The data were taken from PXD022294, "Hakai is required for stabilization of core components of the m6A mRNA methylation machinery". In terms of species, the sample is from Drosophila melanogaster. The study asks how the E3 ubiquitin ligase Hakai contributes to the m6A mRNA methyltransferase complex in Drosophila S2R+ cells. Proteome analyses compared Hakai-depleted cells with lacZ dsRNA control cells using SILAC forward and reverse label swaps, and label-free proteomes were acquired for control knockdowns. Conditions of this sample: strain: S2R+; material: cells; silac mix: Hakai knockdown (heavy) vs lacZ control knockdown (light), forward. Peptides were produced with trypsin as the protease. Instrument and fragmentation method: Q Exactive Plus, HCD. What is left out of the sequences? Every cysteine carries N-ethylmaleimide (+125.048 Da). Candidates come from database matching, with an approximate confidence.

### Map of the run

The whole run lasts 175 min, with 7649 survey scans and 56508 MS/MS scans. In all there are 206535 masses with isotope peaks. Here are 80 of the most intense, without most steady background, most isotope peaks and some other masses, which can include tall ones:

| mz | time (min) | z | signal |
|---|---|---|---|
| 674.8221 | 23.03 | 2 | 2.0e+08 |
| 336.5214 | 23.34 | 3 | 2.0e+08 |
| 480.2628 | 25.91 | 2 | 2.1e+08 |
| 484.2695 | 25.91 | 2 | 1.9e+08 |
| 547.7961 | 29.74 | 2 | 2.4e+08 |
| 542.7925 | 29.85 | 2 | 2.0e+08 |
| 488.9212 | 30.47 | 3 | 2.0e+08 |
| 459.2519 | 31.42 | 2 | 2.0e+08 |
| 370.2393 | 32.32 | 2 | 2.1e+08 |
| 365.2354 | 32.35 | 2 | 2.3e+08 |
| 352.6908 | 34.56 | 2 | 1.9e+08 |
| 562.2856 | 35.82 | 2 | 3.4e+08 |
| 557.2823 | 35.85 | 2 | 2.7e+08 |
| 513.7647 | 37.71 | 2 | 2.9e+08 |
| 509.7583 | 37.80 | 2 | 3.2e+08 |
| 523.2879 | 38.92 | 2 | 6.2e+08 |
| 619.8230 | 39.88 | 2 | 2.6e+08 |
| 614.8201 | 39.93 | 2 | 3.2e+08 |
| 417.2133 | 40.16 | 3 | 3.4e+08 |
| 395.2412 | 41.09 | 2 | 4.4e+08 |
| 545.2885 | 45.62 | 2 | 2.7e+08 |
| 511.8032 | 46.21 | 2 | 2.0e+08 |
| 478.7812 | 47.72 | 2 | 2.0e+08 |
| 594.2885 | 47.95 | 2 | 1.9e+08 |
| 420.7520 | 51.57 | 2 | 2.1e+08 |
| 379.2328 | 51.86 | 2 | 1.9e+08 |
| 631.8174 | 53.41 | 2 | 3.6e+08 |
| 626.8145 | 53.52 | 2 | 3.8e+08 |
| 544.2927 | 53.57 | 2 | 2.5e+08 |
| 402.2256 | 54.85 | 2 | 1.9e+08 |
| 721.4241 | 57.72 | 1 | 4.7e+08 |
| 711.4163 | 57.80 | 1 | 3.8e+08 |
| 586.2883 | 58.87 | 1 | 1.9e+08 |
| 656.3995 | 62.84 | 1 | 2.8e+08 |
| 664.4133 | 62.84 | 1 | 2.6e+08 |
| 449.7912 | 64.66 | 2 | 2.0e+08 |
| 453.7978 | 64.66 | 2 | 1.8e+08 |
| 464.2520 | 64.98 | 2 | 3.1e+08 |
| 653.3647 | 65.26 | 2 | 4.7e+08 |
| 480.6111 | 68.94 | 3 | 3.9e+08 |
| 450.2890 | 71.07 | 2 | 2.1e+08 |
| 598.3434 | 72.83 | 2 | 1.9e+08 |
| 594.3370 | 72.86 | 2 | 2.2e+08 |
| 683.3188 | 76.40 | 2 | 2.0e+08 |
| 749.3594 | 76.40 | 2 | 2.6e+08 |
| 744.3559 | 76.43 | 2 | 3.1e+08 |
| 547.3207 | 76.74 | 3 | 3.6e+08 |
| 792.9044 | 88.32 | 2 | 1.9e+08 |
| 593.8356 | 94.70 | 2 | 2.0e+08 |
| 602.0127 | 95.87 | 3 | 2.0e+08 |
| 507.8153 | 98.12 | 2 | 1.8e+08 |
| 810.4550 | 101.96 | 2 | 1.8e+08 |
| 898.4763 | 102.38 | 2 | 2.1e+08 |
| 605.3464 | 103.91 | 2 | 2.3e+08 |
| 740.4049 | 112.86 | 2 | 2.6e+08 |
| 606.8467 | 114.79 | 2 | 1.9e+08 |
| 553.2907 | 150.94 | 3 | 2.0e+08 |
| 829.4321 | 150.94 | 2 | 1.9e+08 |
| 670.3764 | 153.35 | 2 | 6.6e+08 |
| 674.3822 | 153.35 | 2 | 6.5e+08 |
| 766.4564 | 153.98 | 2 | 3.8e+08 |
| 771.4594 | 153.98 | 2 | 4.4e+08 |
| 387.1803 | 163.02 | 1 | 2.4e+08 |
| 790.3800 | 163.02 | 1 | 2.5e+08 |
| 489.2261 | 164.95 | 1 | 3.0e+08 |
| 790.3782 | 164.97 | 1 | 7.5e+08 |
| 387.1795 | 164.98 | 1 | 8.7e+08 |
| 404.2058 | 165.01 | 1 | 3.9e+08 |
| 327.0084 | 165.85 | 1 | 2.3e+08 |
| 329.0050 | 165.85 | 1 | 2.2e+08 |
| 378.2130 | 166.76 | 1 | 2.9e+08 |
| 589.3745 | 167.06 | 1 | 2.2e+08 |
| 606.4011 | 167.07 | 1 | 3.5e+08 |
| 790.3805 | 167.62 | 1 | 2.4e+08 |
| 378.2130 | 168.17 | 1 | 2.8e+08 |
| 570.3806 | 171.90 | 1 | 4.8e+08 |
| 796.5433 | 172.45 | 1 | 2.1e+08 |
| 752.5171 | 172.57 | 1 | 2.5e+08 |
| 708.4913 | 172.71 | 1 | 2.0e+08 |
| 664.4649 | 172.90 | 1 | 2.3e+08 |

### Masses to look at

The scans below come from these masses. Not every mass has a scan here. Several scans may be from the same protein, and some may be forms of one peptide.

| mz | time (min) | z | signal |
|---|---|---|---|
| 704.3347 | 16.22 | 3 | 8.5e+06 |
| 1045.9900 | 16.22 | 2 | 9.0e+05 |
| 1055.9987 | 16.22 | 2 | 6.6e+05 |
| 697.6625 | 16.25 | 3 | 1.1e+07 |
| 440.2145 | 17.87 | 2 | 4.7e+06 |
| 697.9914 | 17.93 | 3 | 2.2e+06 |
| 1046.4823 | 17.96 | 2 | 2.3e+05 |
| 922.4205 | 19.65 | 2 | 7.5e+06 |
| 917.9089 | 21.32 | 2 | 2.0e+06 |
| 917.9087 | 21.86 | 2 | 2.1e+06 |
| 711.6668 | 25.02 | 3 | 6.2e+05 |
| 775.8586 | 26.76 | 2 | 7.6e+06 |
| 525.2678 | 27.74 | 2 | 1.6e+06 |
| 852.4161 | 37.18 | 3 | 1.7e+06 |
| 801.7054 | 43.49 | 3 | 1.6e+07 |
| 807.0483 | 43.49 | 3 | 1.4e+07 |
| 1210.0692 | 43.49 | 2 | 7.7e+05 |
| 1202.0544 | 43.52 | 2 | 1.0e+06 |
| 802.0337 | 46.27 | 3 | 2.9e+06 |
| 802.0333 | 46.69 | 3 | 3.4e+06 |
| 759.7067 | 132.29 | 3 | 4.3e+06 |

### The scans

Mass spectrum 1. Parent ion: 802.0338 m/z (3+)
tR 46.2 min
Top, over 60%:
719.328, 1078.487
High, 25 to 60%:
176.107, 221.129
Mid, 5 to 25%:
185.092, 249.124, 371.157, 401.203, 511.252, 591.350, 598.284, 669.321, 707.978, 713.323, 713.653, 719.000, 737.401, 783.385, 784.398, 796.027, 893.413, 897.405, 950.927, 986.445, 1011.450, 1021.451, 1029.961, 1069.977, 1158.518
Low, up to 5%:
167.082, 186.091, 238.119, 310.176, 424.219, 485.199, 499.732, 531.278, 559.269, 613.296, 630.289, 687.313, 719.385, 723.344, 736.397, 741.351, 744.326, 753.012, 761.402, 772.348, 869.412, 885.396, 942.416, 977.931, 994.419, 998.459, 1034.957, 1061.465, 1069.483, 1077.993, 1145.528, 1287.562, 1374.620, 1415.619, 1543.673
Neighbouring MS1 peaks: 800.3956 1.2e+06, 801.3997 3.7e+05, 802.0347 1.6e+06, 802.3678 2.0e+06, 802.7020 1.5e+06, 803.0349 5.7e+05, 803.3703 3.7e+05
Peptide: FTPSADNKQQQ(deam)FNNNASSNYK
Probability: 98%
Ion assignments: 310.18 (y(2)), 424.22 (y(3)), 511.25 (y(4)), 598.28 (y(5)), 669.32 (y(6)), 897.41 (y(8)), 1011.45 (y(9)), 1158.52 (y(10)), 1287.56 (y(11)), 1415.62 (y(12)), 1543.67 (y(13)), 772.35 (y(13)++), 893.41 (y(15)++), 950.93 (y(16)++), 986.45 (y(17)++), 1029.96 (y(18)++), 1078.49 (y(19)++), 719.33 (y(19)+++), 753.01 (y(20)+++), 249.12 (b(2)), 559.27 (b(10)++), 994.42 (y(9)-NH3), 942.42 (y(16)-NH3++), 977.93 (y(17)-NH3++), 1021.45 (y(18)-NH3++), 1069.48 (y(19)-H2O++), 1069.98 (y(19)-NH3++), 221.13 (a(2)), 796.03 (precursor-H2O+++), 167.08 (internal PS-H2O), 185.09 (internal PS), 371.16 (internal PSAD), 485.20 (internal PSADN), 613.30 (internal PSADNK)

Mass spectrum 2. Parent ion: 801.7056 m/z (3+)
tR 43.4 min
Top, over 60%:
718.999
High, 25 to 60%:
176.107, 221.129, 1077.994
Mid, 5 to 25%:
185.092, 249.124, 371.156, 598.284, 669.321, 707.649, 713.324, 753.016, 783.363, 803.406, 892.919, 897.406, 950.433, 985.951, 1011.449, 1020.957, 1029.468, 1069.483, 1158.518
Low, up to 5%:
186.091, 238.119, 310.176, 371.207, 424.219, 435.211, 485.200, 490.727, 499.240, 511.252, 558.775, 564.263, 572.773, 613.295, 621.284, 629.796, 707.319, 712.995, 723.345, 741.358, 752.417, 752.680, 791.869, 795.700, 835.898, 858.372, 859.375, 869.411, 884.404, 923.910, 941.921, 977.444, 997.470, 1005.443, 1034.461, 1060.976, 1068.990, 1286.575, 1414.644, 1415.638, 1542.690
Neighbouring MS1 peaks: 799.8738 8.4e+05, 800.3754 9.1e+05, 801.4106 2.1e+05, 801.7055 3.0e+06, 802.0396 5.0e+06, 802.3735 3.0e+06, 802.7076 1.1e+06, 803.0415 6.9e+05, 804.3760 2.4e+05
Relative to scan 1, this peptide measures about 0.98 Da lighter. Shared peaks include that scan's y(2), y(3), y(4), y(5), y(6), y(8), y(9) and y(10). Shifted by that mass, divided by the ion's charge: scan 1's y(11) to 1286.58, y(12) to 1414.64, y(13) to 1542.69, y(15)++ to 892.92, y(16)++ to 950.43.
Peptide: FTPSADNKQQQFNNNASSNYK
Probability: 99%
Ion assignments: 310.18 (y(2)), 424.22 (y(3)), 511.25 (y(4)), 598.28 (y(5)), 669.32 (y(6)), 783.36 (y(7)), 897.41 (y(8)), 1011.45 (y(9)), 1158.52 (y(10)), 1286.58 (y(11)), 1414.64 (y(12)), 1542.69 (y(13)), 835.90 (y(14)++), 892.92 (y(15)++), 950.43 (y(16)++), 985.95 (y(17)++), 1029.47 (y(18)++), 1077.99 (y(19)++), 719.00 (y(19)+++), 752.68 (y(20)+++), 249.12 (b(2)), 884.40 (y(15)-NH3++), 941.92 (y(16)-NH3++), 977.44 (y(17)-NH3++), 1020.96 (y(18)-NH3++), 1068.99 (y(19)-H2O++), 1069.48 (y(19)-NH3++), 859.38 (b(15)-NH3++), 221.13 (a(2)), 795.70 (precursor-H2O+++), 185.09 (internal PS), 371.16 (internal PSAD), 371.21 (internal NKQ), 485.20 (internal PSADN), 613.30 (internal PSADNK), 753.02 (y(20)+++ isotope), 1415.64 (y(12) isotope)

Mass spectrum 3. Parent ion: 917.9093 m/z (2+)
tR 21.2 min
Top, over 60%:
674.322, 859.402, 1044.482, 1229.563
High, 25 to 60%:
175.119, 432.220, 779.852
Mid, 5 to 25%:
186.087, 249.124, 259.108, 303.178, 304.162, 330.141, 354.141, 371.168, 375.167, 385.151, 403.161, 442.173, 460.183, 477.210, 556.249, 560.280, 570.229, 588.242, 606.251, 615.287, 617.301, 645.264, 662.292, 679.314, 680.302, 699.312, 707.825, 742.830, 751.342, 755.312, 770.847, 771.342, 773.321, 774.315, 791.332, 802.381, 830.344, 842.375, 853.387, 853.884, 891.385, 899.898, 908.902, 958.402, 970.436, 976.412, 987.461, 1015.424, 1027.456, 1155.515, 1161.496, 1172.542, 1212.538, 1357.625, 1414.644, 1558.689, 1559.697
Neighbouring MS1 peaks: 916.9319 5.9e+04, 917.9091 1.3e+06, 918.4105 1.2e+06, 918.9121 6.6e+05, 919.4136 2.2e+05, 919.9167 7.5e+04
Peptide: EFGSGQGQGQGQGGQQ(deam)QR
Probability: 55%
Runners-up: EFGSGQGQGQGQGGQQQ(deam)R, 45%
The site of the modification is ambiguous.
Ion assignments for the leading candidate: 175.12 (y(1)), 303.18 (y(2)), 432.22 (y(3)), 560.28 (y(4)), 617.30 (y(5)), 674.32 (y(6)), 802.38 (y(7)), 859.40 (y(8)), 987.46 (y(9)), 1044.48 (y(10)), 1172.54 (y(11)), 1229.56 (y(12)), 615.29 (y(12)++), 1357.63 (y(13)), 679.31 (y(13)++), 1414.64 (y(14)), 707.83 (y(14)++), 751.34 (y(15)++), 1558.69 (y(16)), 779.85 (y(16)++), 853.39 (y(17)++), 606.25 (b(6)), 791.33 (b(8)), 976.41 (b(10)), 1161.50 (b(12)), 842.38 (y(8)-NH3), 970.44 (y(9)-NH3), 1027.46 (y(10)-NH3), 1155.52 (y(11)-NH3), 1212.54 (y(12)-NH3), 699.31 (y(14)-NH3++), 742.83 (y(15)-NH3++), 770.85 (y(16)-H2O++), 771.34 (y(16)-NH3++), 259.11 (b(2)-H2O), 403.16 (b(4)-H2O), 460.18 (b(5)-H2O), 588.24 (b(6)-H2O), 645.26 (b(7)-H2O), 773.32 (b(8)-H2O), 830.34 (b(9)-H2O), 958.40 (b(10)-H2O), 1015.42 (b(11)-H2O), 249.12 (a(2)), 908.90 (precursor-H2O++), 186.09 (internal GQ), 330.14 (internal GSGQ), 371.17 (internal GQGQ), 853.88 (y(17)++ isotope), 1559.70 (y(16) isotope)

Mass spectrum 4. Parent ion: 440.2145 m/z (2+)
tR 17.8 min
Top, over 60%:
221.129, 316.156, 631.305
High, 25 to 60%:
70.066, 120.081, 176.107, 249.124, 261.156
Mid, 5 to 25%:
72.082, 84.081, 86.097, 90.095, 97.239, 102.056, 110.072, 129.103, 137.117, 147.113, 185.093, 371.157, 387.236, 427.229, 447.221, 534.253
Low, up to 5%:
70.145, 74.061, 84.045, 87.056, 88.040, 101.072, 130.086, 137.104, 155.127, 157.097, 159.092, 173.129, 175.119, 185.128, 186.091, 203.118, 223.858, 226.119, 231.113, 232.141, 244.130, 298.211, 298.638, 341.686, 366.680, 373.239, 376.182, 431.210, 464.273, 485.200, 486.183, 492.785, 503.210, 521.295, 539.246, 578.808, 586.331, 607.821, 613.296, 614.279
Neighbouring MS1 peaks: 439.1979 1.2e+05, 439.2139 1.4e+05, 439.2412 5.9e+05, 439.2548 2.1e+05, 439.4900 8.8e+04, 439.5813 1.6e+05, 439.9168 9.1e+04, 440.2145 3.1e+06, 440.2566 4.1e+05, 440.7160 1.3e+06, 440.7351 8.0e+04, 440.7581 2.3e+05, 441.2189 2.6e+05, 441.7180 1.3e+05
Peptide: FTPSADNK
Probability: 99%
Ion assignments: 147.11 (y(1)), 261.16 (y(2)), 376.18 (y(3)), 447.22 (y(4)), 534.25 (y(5)), 631.31 (y(6)), 316.16 (y(6)++), 366.68 (y(7)++), 249.12 (b(2)), 129.10 (y(1)-H2O), 130.09 (y(1)-NH3), 244.13 (y(2)-NH3), 613.30 (y(6)-H2O), 614.28 (y(6)-NH3), 231.11 (b(2)-H2O), 221.13 (a(2)), 431.21 (precursor-H2O++), 157.10 (internal PS-CO), 185.09 (internal PS), 371.16 (internal PSAD), 485.20 (internal PSADN), 70.07 (immonium P), 74.06 (immonium T), 84.08 (immonium K-NH3), 87.06 (immonium N), 88.04 (immonium D), 120.08 (immonium F)

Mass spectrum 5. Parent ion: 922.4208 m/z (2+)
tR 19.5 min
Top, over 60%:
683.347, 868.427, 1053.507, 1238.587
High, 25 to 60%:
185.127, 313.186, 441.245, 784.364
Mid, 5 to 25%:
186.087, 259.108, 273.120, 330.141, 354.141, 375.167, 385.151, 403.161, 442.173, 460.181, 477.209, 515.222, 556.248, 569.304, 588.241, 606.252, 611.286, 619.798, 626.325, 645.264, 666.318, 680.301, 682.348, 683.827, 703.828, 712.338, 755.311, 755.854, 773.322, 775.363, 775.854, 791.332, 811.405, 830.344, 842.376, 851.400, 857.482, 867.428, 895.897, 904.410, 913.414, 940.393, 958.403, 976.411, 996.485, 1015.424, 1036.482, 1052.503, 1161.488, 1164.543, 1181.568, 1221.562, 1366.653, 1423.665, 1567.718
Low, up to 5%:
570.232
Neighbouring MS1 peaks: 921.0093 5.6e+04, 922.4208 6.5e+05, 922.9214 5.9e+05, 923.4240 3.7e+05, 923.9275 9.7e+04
Peptide: EFGSGQGQGQGQGGQQQR(+10)
Probability: 99%
Ion assignments: 185.13 (y(1)), 313.19 (y(2)), 441.25 (y(3)), 569.30 (y(4)), 626.33 (y(5)), 683.35 (y(6)), 811.41 (y(7)), 868.43 (y(8)), 996.49 (y(9)), 1053.51 (y(10)), 1181.57 (y(11)), 1238.59 (y(12)), 619.80 (y(12)++), 1366.65 (y(13)), 683.83 (y(13)++), 1423.67 (y(14)), 712.34 (y(14)++), 755.85 (y(15)++), 1567.72 (y(16)), 784.36 (y(16)++), 606.25 (b(6)), 791.33 (b(8)), 976.41 (b(10)), 1161.49 (b(12)), 666.32 (y(6)-NH3), 851.40 (y(8)-NH3), 1036.48 (y(10)-NH3), 1164.54 (y(11)-NH3), 1221.56 (y(12)-NH3), 611.29 (y(12)-NH3++), 703.83 (y(14)-NH3++), 775.36 (y(16)-H2O++), 775.85 (y(16)-NH3++), 259.11 (b(2)-H2O), 403.16 (b(4)-H2O), 460.18 (b(5)-H2O), 588.24 (b(6)-H2O), 645.26 (b(7)-H2O), 773.32 (b(8)-H2O), 830.34 (b(9)-H2O), 958.40 (b(10)-H2O), 1015.42 (b(11)-H2O), 913.41 (precursor-H2O++), 186.09 (internal GQ), 273.12 (internal SGQ), 330.14 (internal GSGQ)

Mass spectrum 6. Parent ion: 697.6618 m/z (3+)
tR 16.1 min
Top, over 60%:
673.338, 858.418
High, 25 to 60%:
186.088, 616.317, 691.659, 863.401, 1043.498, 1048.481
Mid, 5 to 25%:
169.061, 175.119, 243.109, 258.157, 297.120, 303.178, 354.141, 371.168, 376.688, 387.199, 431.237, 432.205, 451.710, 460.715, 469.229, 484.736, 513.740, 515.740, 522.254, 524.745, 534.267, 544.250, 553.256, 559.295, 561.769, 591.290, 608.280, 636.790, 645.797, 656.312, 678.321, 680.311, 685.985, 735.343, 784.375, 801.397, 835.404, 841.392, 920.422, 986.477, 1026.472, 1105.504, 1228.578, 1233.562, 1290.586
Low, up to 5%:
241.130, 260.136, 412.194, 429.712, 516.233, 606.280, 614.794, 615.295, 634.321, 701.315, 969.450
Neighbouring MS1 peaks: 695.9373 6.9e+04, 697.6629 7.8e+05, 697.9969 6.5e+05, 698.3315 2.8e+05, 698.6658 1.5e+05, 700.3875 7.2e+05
Peptide: TREFGSGQGQGQGQGGQQQR
Probability: 99%
Ion assignments: 175.12 (y(1)), 303.18 (y(2)), 431.24 (y(3)), 559.30 (y(4)), 616.32 (y(5)), 673.34 (y(6)), 801.40 (y(7)), 858.42 (y(8)), 429.71 (y(8)++), 986.48 (y(9)), 1043.50 (y(10)), 522.25 (y(10)++), 1228.58 (y(12)), 614.79 (y(12)++), 258.16 (b(2)), 387.20 (b(3)), 534.27 (b(4)), 591.29 (b(5)), 678.32 (b(6)), 735.34 (b(7)), 863.40 (b(8)), 432.21 (b(8)++), 920.42 (b(9)), 460.72 (b(9)++), 1048.48 (b(10)), 524.75 (b(10)++), 1105.50 (b(11)), 553.26 (b(11)++), 1233.56 (b(12)), 1290.59 (b(13)), 645.80 (b(13)++), 656.31 (y(6)-NH3), 784.38 (y(7)-NH3), 841.39 (y(8)-NH3), 969.45 (y(9)-NH3), 1026.47 (y(10)-NH3), 513.74 (y(10)-NH3++), 606.28 (y(12)-NH3++), 241.13 (b(2)-NH3), 451.71 (b(9)-H2O++), 515.74 (b(10)-H2O++), 516.23 (b(10)-NH3++), 544.25 (b(11)-H2O++), 608.28 (b(12)-H2O++), 636.79 (b(13)-H2O++), 701.32 (b(14)-NH3++), 835.40 (a(8)), 691.66 (precursor-H2O+++), 186.09 (internal GQ), 243.11 (internal GQG), 371.17 (internal GQGQ), 615.30 (y(12)++ isotope)

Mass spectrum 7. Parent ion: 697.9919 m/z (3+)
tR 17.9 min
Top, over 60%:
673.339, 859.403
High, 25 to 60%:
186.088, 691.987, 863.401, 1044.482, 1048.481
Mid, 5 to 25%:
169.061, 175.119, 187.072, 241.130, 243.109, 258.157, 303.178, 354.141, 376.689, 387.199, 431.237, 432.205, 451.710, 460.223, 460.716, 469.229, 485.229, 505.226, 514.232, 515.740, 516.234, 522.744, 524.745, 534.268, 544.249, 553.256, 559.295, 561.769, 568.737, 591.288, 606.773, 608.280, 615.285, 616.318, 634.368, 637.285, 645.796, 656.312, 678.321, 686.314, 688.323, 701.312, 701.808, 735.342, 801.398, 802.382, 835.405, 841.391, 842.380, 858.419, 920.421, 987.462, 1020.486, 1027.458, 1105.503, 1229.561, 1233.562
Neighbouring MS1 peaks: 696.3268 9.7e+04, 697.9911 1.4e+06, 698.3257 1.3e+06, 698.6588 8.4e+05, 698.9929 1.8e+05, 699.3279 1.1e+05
Against scan 6, this peptide measures about 0.99 Da heavier. Shared peaks include scan 6's b(12), b(13)++, y(1), y(2), y(3), y(4), y(5) and y(6). Shifted by that mass, divided by the ion's charge: scan 6's y(7) to 802.38, y(8) to 859.40, y(9) to 987.46, y(10) to 1044.48, y(10)++ to 522.74.
Peptide: TREFGSGQGQGQGQ(deam)GGQQQR
Probability: 98%
Ion assignments: 175.12 (y(1)), 303.18 (y(2)), 431.24 (y(3)), 559.30 (y(4)), 616.32 (y(5)), 673.34 (y(6)), 802.38 (y(7)), 859.40 (y(8)), 987.46 (y(9)), 1044.48 (y(10)), 522.74 (y(10)++), 1229.56 (y(12)), 615.29 (y(12)++), 258.16 (b(2)), 387.20 (b(3)), 534.27 (b(4)), 591.29 (b(5)), 678.32 (b(6)), 735.34 (b(7)), 863.40 (b(8)), 432.21 (b(8)++), 920.42 (b(9)), 460.72 (b(9)++), 1048.48 (b(10)), 524.75 (b(10)++), 1105.50 (b(11)), 553.26 (b(11)++), 1233.56 (b(12)), 645.80 (b(13)++), 656.31 (y(6)-NH3), 842.38 (y(8)-NH3), 1027.46 (y(10)-NH3), 514.23 (y(10)-NH3++), 606.77 (y(12)-NH3++), 241.13 (b(2)-NH3), 451.71 (b(9)-H2O++), 515.74 (b(10)-H2O++), 516.23 (b(10)-NH3++), 544.25 (b(11)-H2O++), 608.28 (b(12)-H2O++), 637.29 (b(13)-NH3++), 701.31 (b(14)-H2O++), 701.81 (b(14)-NH3++), 835.41 (a(8)), 1020.49 (a(10)), 691.99 (precursor-H2O+++), 186.09 (internal GQ), 187.07 (internal GQ(deam)), 243.11 (internal GQG)

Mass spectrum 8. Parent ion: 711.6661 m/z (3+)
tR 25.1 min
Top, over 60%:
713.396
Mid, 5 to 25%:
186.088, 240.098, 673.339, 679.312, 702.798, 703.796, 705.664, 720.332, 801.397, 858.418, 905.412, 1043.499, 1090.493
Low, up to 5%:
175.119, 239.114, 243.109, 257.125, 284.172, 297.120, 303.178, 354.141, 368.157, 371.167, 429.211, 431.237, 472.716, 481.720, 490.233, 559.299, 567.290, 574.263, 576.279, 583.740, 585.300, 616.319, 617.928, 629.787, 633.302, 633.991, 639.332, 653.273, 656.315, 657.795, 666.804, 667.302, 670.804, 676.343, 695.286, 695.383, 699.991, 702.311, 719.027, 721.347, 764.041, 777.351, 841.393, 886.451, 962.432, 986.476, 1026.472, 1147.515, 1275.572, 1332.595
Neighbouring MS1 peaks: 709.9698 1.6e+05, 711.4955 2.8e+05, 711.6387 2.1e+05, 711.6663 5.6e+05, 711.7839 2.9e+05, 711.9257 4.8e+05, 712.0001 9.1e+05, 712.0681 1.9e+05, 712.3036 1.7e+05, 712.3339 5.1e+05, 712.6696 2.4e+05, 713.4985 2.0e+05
Compared with scan 6, the neutral mass is about 42.01 Da heavier. Recurring here: that scan's y(3), y(4), y(5), y(6), y(7), y(8), y(9) and y(10). Moved by the same mass: scan 6's b(3) to 429.21, b(4) to 576.28, b(5) to 633.30, b(6) to 720.33, b(7) to 777.35.
Peptide: (ac)-TREFGSGQGQGQGQGGQQQR
Probability: 85%
Runners-up: something else, 15%
Ion assignments: 175.12 (y(1)), 303.18 (y(2)), 431.24 (y(3)), 559.30 (y(4)), 616.32 (y(5)), 673.34 (y(6)), 801.40 (y(7)), 858.42 (y(8)), 986.48 (y(9)), 1043.50 (y(10)), 429.21 (b(3)), 576.28 (b(4)), 633.30 (b(5)), 720.33 (b(6)), 777.35 (b(7)), 905.41 (b(8)), 962.43 (b(9)), 481.72 (b(9)++), 1090.49 (b(10)), 1147.52 (b(11)), 574.26 (b(11)++), 1275.57 (b(12)), 1332.60 (b(13)), 666.80 (b(13)++), 656.32 (y(6)-NH3), 841.39 (y(8)-NH3), 1026.47 (y(10)-NH3), 472.72 (b(9)-H2O++), 657.80 (b(13)-H2O++), 705.66 (precursor-H2O+++), 186.09 (internal GQ), 243.11 (internal GQG), 257.13 (internal QQ), 371.17 (internal GQGQ), 667.30 (b(13)++ isotope)

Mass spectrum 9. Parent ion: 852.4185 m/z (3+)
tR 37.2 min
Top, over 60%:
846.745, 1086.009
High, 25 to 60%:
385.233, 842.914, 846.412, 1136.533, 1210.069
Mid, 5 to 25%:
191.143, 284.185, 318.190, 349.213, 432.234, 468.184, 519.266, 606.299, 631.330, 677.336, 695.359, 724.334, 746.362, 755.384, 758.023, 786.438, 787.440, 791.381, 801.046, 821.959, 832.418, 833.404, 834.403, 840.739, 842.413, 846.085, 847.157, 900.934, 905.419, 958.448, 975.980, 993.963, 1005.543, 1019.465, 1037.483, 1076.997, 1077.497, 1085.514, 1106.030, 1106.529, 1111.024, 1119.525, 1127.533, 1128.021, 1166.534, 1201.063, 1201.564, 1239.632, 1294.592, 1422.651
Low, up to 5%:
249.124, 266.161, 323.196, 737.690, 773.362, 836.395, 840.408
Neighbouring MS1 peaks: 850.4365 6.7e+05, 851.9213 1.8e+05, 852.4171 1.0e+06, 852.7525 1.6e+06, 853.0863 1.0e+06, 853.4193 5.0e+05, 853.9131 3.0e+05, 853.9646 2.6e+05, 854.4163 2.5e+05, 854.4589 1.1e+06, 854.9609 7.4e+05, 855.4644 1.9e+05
Peptide: K(+8)FTPSADNK(+8)QQQFNNNASSNYK(+8)
Probability: 99%
Ion assignments: 318.19 (y(2)), 432.23 (y(3)), 519.27 (y(4)), 606.30 (y(5)), 677.34 (y(6)), 791.38 (y(7)), 905.42 (y(8)), 1019.47 (y(9)), 1166.53 (y(10)), 1294.59 (y(11)), 1422.65 (y(12)), 900.93 (y(15)++), 958.45 (y(16)++), 993.96 (y(17)++), 1037.48 (y(18)++), 1086.01 (y(19)++), 1136.53 (y(20)++), 758.02 (y(20)+++), 1210.07 (y(21)++), 284.19 (b(2)), 385.23 (b(3)), 755.38 (b(7)), 1005.54 (b(9)), 631.33 (b(11)++), 695.36 (b(12)++), 1119.53 (b(20)++), 1201.06 (b(21)++), 773.36 (y(7)-H2O), 1077.00 (y(19)-H2O++), 1077.50 (y(19)-NH3++), 1127.53 (y(20)-H2O++), 1128.02 (y(20)-NH3++), 1201.56 (y(21)-NH3++), 1111.02 (b(20)-NH3++), 846.41 (precursor-H2O+++), 846.75 (precursor-NH3+++), 249.12 (internal FT)

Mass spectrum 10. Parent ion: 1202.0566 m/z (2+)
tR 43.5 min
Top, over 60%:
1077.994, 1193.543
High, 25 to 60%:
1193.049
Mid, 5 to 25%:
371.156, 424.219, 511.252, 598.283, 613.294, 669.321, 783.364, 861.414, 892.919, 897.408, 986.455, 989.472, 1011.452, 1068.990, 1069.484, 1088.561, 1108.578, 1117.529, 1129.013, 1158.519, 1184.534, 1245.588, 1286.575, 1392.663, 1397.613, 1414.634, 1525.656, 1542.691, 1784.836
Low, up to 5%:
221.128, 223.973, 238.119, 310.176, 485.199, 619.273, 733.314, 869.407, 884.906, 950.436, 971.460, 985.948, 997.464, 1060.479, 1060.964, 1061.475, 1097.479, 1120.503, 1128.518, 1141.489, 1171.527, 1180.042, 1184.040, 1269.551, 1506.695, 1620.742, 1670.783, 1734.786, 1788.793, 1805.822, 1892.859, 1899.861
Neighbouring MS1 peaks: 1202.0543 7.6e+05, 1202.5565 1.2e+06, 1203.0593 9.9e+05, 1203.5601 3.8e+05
Same neutral mass as scan 2, at another charge and at about the same time. Shared peaks include scan 2's y(10), y(11), y(12), y(13), y(15)++, y(16)++, y(17)++ and y(19)++.
Peptide: FTPSADNKQQQFNNNASSNYK
Probability: 99%
Ion assignments: 310.18 (y(2)), 424.22 (y(3)), 511.25 (y(4)), 598.28 (y(5)), 669.32 (y(6)), 783.36 (y(7)), 897.41 (y(8)), 1011.45 (y(9)), 1158.52 (y(10)), 1286.58 (y(11)), 1414.63 (y(12)), 1542.69 (y(13)), 1670.78 (y(14)), 1784.84 (y(15)), 892.92 (y(15)++), 1899.86 (y(16)), 950.44 (y(16)++), 985.95 (y(17)++), 1077.99 (y(19)++), 1128.52 (y(20)++), 619.27 (b(6)), 733.31 (b(7)), 861.41 (b(8)), 989.47 (b(9)), 1117.53 (b(10)), 1245.59 (b(11)), 1392.66 (b(12)), 1506.70 (b(13)), 1620.74 (b(14)), 1734.79 (b(15)), 1805.82 (b(16)), 1892.86 (b(17)), 1141.49 (y(10)-NH3), 1269.55 (y(11)-NH3), 1397.61 (y(12)-NH3), 1525.66 (y(13)-NH3), 1068.99 (y(19)-H2O++), 1069.48 (y(19)-NH3++), 971.46 (b(9)-H2O), 1788.79 (b(16)-NH3), 221.13 (a(2)), 1193.05 (precursor-H2O++), 1193.54 (precursor-NH3++), 371.16 (internal PSAD), 485.20 (internal PSADN), 613.29 (internal PSADNK), 986.46 (y(17)++ isotope), 1129.01 (y(20)++ isotope)

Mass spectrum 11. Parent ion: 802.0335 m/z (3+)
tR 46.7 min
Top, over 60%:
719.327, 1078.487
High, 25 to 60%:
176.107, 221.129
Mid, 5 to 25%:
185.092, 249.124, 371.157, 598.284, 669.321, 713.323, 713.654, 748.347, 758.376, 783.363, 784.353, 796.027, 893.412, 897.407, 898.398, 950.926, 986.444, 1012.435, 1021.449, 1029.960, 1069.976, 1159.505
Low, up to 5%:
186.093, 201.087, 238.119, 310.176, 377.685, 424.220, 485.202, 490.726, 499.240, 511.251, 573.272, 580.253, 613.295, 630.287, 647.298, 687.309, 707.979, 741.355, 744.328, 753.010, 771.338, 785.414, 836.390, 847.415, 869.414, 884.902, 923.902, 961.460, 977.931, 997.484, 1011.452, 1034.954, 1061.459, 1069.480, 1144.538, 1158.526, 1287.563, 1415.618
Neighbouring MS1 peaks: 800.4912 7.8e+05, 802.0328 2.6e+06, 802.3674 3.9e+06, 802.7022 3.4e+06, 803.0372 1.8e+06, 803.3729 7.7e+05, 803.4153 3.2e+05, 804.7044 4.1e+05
The same precursor as scan 1 and at about the same time. A modification may sit on another residue here, which would move the fragments between the two sites. Recurring here: scan 1's y(12), y(15)++, y(16)++, y(17)++, y(18)++, y(19)++, y(19)+++ and y(20)+++.
Peptide: FTPSADNKQQQFN(deam)NNASSNYK
Probability: 65%
Runners-up: FTPSADNKQQQFNN(deam)NASSNYK, 20%; FTPSADNKQQQFNNN(deam)ASSNYK, 5%
The site of the modification is ambiguous.
Ion assignments for the leading candidate: 310.18 (y(2)), 424.22 (y(3)), 511.25 (y(4)), 598.28 (y(5)), 669.32 (y(6)), 783.36 (y(7)), 897.41 (y(8)), 1012.44 (y(9)), 1159.51 (y(10)), 580.25 (y(10)++), 1287.56 (y(11)), 1415.62 (y(12)), 836.39 (y(14)++), 893.41 (y(15)++), 950.93 (y(16)++), 986.44 (y(17)++), 1029.96 (y(18)++), 1078.49 (y(19)++), 719.33 (y(19)+++), 753.01 (y(20)+++), 249.12 (b(2)), 884.90 (y(15)-NH3++), 977.93 (y(17)-NH3++), 1021.45 (y(18)-NH3++), 1069.48 (y(19)-H2O++), 1069.98 (y(19)-NH3++), 221.13 (a(2)), 796.03 (precursor-H2O+++), 185.09 (internal PS), 371.16 (internal PSAD), 485.20 (internal PSADN), 613.30 (internal PSADNK)

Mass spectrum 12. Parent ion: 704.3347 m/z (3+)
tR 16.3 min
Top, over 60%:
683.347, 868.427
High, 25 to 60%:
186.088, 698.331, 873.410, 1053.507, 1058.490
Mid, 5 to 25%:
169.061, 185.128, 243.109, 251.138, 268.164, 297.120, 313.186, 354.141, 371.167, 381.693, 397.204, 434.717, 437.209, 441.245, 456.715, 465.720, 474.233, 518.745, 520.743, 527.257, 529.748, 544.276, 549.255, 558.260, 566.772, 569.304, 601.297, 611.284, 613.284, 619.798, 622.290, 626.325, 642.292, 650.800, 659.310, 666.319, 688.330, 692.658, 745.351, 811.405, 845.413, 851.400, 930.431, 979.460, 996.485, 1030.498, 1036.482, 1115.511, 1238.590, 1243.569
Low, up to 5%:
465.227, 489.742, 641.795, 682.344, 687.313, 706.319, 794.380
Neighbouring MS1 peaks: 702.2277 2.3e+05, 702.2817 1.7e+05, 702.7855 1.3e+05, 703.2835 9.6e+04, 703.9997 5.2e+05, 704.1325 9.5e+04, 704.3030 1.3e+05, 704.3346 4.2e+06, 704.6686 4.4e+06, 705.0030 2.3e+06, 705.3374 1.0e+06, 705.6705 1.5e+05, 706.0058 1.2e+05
Against scan 5, the neutral mass is about 267.16 Da heavier. Shared peaks include scan 5's y(5), y(6), y(7), y(8), y(9), y(10), y(12) and y(12)++. Shifted by that mass: that scan's b(6) to 873.41 (b(8) here), b(8) to 1058.49 (b(10) here), b(10) to 1243.57 (b(12) here).
Peptide: TR(+10)EFGSGQGQGQGQGGQQQR(+10)
Probability: 99%
Ion assignments: 185.13 (y(1)), 313.19 (y(2)), 441.25 (y(3)), 569.30 (y(4)), 626.33 (y(5)), 683.35 (y(6)), 811.41 (y(7)), 868.43 (y(8)), 434.72 (y(8)++), 996.49 (y(9)), 1053.51 (y(10)), 527.26 (y(10)++), 1238.59 (y(12)), 619.80 (y(12)++), 268.16 (b(2)), 397.20 (b(3)), 544.28 (b(4)), 601.30 (b(5)), 688.33 (b(6)), 745.35 (b(7)), 873.41 (b(8)), 437.21 (b(8)++), 930.43 (b(9)), 465.72 (b(9)++), 1058.49 (b(10)), 529.75 (b(10)++), 1115.51 (b(11)), 558.26 (b(11)++), 1243.57 (b(12)), 622.29 (b(12)++), 650.80 (b(13)++), 666.32 (y(6)-NH3), 794.38 (y(7)-NH3), 851.40 (y(8)-NH3), 979.46 (y(9)-NH3), 1036.48 (y(10)-NH3), 518.75 (y(10)-NH3++), 611.28 (y(12)-NH3++), 251.14 (b(2)-NH3), 456.72 (b(9)-H2O++), 520.74 (b(10)-H2O++), 549.26 (b(11)-H2O++), 613.28 (b(12)-H2O++), 641.80 (b(13)-H2O++), 642.29 (b(13)-NH3++), 706.32 (b(14)-NH3++), 845.41 (a(8)), 1030.50 (a(10)), 698.33 (precursor-H2O+++), 186.09 (internal GQ), 243.11 (internal GQG), 371.17 (internal GQGQ)

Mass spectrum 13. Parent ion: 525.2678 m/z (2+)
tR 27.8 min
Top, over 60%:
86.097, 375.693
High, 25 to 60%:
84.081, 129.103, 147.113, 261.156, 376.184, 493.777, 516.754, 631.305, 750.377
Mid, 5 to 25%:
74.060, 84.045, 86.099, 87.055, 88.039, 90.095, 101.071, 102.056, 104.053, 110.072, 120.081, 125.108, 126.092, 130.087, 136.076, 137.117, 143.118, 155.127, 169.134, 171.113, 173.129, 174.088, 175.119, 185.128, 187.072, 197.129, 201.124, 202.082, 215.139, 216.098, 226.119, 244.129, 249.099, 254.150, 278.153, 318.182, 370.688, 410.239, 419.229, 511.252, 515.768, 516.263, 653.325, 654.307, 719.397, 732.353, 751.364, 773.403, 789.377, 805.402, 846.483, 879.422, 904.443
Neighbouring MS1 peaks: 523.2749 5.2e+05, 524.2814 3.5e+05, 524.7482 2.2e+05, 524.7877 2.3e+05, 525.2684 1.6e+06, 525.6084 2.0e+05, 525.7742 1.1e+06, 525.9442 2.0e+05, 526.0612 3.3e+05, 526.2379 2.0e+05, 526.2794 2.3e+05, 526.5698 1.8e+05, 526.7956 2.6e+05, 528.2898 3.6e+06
Compared with scan 4, this peptide measures about 170.11 Da heavier. Shared peaks include that scan's y(1), y(2), y(3) and y(6). Moved by the same mass: scan 4's b(2) to 419.23 (b(3) here).
Peptide: (ac)-KFTPSADNK
Probability: 85%
Runners-up: something else, 15%
Ion assignments: 147.11 (y(1)), 261.16 (y(2)), 376.18 (y(3)), 631.31 (y(6)), 732.35 (y(7)), 879.42 (y(8)), 171.11 (b(1)), 318.18 (b(2)), 419.23 (b(3)), 789.38 (b(7)), 129.10 (y(1)-H2O), 130.09 (y(1)-NH3), 244.13 (y(2)-NH3), 143.12 (a(1)), 516.26 (precursor-H2O++), 516.75 (precursor-NH3++), 74.06 (immonium T), 84.08 (immonium K-NH3), 87.06 (immonium N), 88.04 (immonium D), 120.08 (immonium F)

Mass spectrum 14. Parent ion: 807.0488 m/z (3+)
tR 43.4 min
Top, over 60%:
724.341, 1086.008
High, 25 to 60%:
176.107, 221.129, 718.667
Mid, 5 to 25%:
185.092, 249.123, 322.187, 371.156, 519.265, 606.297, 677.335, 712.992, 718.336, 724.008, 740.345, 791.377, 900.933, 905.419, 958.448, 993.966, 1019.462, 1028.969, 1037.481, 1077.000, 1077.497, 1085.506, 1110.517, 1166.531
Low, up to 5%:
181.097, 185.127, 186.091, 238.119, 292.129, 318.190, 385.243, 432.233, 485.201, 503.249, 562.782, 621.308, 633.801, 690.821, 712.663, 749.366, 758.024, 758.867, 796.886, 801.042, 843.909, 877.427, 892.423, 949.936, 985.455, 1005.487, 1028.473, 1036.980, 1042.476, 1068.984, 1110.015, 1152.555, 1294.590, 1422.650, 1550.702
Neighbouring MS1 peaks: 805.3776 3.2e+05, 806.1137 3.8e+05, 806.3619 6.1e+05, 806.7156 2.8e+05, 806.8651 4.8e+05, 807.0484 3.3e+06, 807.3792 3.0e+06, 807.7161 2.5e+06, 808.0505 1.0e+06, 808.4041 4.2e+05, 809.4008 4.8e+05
Against scan 10, this peptide measures about 16.03 Da heavier. Moved by the same mass, divided by the ion's charge: scan 10's y(15)++ to 900.93, y(16)++ to 958.45, y(17)++ to 993.97, y(19)++ to 1086.01.
Peptide: FTPSADNK(+8)QQQFNNNASSNYK(+8)
Probability: 99%
Ion assignments: 318.19 (y(2)), 432.23 (y(3)), 519.27 (y(4)), 606.30 (y(5)), 677.34 (y(6)), 791.38 (y(7)), 905.42 (y(8)), 1019.46 (y(9)), 1166.53 (y(10)), 1294.59 (y(11)), 1422.65 (y(12)), 1550.70 (y(13)), 843.91 (y(14)++), 900.93 (y(15)++), 958.45 (y(16)++), 993.97 (y(17)++), 1037.48 (y(18)++), 1086.01 (y(19)++), 724.34 (y(19)+++), 758.02 (y(20)+++), 249.12 (b(2)), 892.42 (y(15)-NH3++), 949.94 (y(16)-NH3++), 1028.47 (y(18)-H2O++), 1028.97 (y(18)-NH3++), 1077.00 (y(19)-H2O++), 1077.50 (y(19)-NH3++), 985.46 (b(18)-H2O++), 1042.48 (b(19)-H2O++), 221.13 (a(2)), 801.04 (precursor-H2O+++), 185.09 (internal PS), 371.16 (internal PSAD), 485.20 (internal PSADN), 621.31 (internal PSADNK(+8))

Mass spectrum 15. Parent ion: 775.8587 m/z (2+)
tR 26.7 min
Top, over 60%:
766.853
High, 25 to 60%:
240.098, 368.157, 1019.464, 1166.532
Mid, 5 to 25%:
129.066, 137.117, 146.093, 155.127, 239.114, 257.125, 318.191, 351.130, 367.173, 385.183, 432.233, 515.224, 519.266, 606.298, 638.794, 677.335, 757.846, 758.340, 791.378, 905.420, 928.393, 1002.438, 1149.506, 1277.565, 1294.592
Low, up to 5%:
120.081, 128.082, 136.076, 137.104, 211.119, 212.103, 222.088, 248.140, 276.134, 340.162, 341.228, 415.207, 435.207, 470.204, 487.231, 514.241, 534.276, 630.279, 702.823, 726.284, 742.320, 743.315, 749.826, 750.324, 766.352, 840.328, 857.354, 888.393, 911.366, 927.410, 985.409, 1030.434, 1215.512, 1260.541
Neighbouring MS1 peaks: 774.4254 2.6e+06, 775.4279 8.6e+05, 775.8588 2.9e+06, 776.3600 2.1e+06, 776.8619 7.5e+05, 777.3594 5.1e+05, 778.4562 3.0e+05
Compared with scan 14, this peptide measures about 868.42 Da lighter. Shared peaks include that scan's y(4), y(5), y(6), y(7), y(8), y(9), y(10) and y(11).
Peptide: QQQFNNNASSNYK(+8)
Probability: 99%
Ion assignments: 155.13 (y(1)), 318.19 (y(2)), 432.23 (y(3)), 519.27 (y(4)), 606.30 (y(5)), 677.34 (y(6)), 791.38 (y(7)), 905.42 (y(8)), 1019.46 (y(9)), 1166.53 (y(10)), 1294.59 (y(11)), 257.13 (b(2)), 385.18 (b(3)), 137.12 (y(1)-H2O), 415.21 (y(3)-NH3), 888.39 (y(8)-NH3), 1002.44 (y(9)-NH3), 1149.51 (y(10)-NH3), 1277.57 (y(11)-NH3), 638.79 (y(11)-H2O++), 702.82 (y(12)-H2O++), 239.11 (b(2)-H2O), 240.10 (b(2)-NH3), 367.17 (b(3)-H2O), 368.16 (b(3)-NH3), 514.24 (b(4)-H2O), 515.22 (b(4)-NH3), 743.32 (b(6)-NH3), 857.35 (b(7)-NH3), 927.41 (b(8)-H2O), 928.39 (b(8)-NH3), 1215.51 (b(11)-H2O), 766.85 (precursor-H2O++), 248.14 (internal QF-CO), 276.13 (internal QF), 120.08 (immonium F), 136.08 (immonium Y)

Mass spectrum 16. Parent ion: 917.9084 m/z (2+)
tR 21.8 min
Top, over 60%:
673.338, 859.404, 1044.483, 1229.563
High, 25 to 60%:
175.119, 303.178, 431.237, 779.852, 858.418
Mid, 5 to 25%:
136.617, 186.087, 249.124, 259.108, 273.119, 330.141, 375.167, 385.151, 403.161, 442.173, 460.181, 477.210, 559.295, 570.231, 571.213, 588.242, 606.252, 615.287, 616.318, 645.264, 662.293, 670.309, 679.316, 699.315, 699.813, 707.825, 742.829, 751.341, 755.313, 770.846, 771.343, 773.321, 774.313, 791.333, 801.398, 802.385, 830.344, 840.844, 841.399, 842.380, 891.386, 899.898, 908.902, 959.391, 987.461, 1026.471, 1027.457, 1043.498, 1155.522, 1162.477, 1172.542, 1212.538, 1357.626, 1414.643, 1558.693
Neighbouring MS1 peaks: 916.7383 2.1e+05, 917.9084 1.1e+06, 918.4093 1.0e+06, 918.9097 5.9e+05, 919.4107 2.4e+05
Compared with scan 7, the neutral mass is about 257.15 Da lighter. Recurring here: that scan's y(3), y(4), y(5), y(6), y(9), y(10), y(12) and y(12)++. Shifted by that mass: that scan's b(8) to 606.25 (b(6) here), b(10) to 791.33 (b(8) here).
Peptide: EFGSGQGQGQ(deam)GQGGQQQR
Probability: 60%
Runners-up: EFGSGQGQGQGQ(deam)GGQQQR, 40%
The site of the modification is ambiguous.
Ion assignments for the leading candidate: 175.12 (y(1)), 303.18 (y(2)), 431.24 (y(3)), 559.30 (y(4)), 616.32 (y(5)), 673.34 (y(6)), 801.40 (y(7)), 858.42 (y(8)), 987.46 (y(9)), 1044.48 (y(10)), 1172.54 (y(11)), 1229.56 (y(12)), 615.29 (y(12)++), 1357.63 (y(13)), 679.32 (y(13)++), 1414.64 (y(14)), 707.83 (y(14)++), 751.34 (y(15)++), 1558.69 (y(16)), 779.85 (y(16)++), 606.25 (b(6)), 791.33 (b(8)), 1162.48 (b(12)), 841.40 (y(8)-NH3), 1027.46 (y(10)-NH3), 1155.52 (y(11)-NH3), 1212.54 (y(12)-NH3), 699.32 (y(14)-NH3++), 742.83 (y(15)-NH3++), 770.85 (y(16)-H2O++), 771.34 (y(16)-NH3++), 259.11 (b(2)-H2O), 403.16 (b(4)-H2O), 460.18 (b(5)-H2O), 588.24 (b(6)-H2O), 645.26 (b(7)-H2O), 773.32 (b(8)-H2O), 774.31 (b(8)-NH3), 830.34 (b(9)-H2O), 959.39 (b(10)-H2O), 249.12 (a(2)), 908.90 (precursor-H2O++), 186.09 (internal GQ), 273.12 (internal SGQ), 330.14 (internal GSGQ), 699.81 (y(14)-NH3++ isotope)

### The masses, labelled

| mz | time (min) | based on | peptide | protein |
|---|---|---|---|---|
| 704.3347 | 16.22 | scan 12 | TR(+10)EFGSGQGQGQGQGGQQQR(+10) | vig |
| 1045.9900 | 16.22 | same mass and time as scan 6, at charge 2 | TREFGSGQGQGQGQGGQQQR | vig |
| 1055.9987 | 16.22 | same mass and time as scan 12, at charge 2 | TR(+10)EFGSGQGQGQGQGGQQQR(+10) | vig |
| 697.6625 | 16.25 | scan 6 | TREFGSGQGQGQGQGGQQQR | vig |
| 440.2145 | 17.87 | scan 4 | FTPSADNK | vig |
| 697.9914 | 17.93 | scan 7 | TREFGSGQGQGQGQ(deam)GGQQQR | vig |
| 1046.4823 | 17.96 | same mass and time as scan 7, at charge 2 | TREFGSGQGQGQGQ(deam)GGQQQR | vig |
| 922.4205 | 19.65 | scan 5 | EFGSGQGQGQGQGGQQQR(+10) | vig |
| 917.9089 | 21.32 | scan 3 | EFGSGQGQGQGQGGQQ(deam)QR (site uncertain) | vig |
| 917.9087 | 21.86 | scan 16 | EFGSGQGQGQ(deam)GQGGQQQR (site uncertain) | vig |
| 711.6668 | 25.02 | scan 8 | (ac)-TREFGSGQGQGQGQGGQQQR | vig |
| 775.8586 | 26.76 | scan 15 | QQQFNNNASSNYK(+8) | vig |
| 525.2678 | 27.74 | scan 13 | (ac)-KFTPSADNK | vig |
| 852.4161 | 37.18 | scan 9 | K(+8)FTPSADNK(+8)QQQFNNNASSNYK(+8) | vig |
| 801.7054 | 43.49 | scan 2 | FTPSADNKQQQFNNNASSNYK | vig |
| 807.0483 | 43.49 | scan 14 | FTPSADNK(+8)QQQFNNNASSNYK(+8) | vig |
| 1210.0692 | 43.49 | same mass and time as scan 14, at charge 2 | FTPSADNK(+8)QQQFNNNASSNYK(+8) | vig |
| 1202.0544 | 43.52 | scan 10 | FTPSADNKQQQFNNNASSNYK | vig |
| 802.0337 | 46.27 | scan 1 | FTPSADNKQQQ(deam)FNNNASSNYK | vig |
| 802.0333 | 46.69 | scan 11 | FTPSADNKQQQFN(deam)NNASSNYK (site uncertain) | vig |
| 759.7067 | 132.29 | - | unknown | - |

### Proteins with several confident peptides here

- Scans 1, 2, 3, 4, 5, 6, 7, 8, 9, 10, 11, 12, 13, 14, 15 and 16: 7 peptides of LD07162p (vig, Q9V426). These scans cover residues 99-120 and 134-153 of its 490 residues.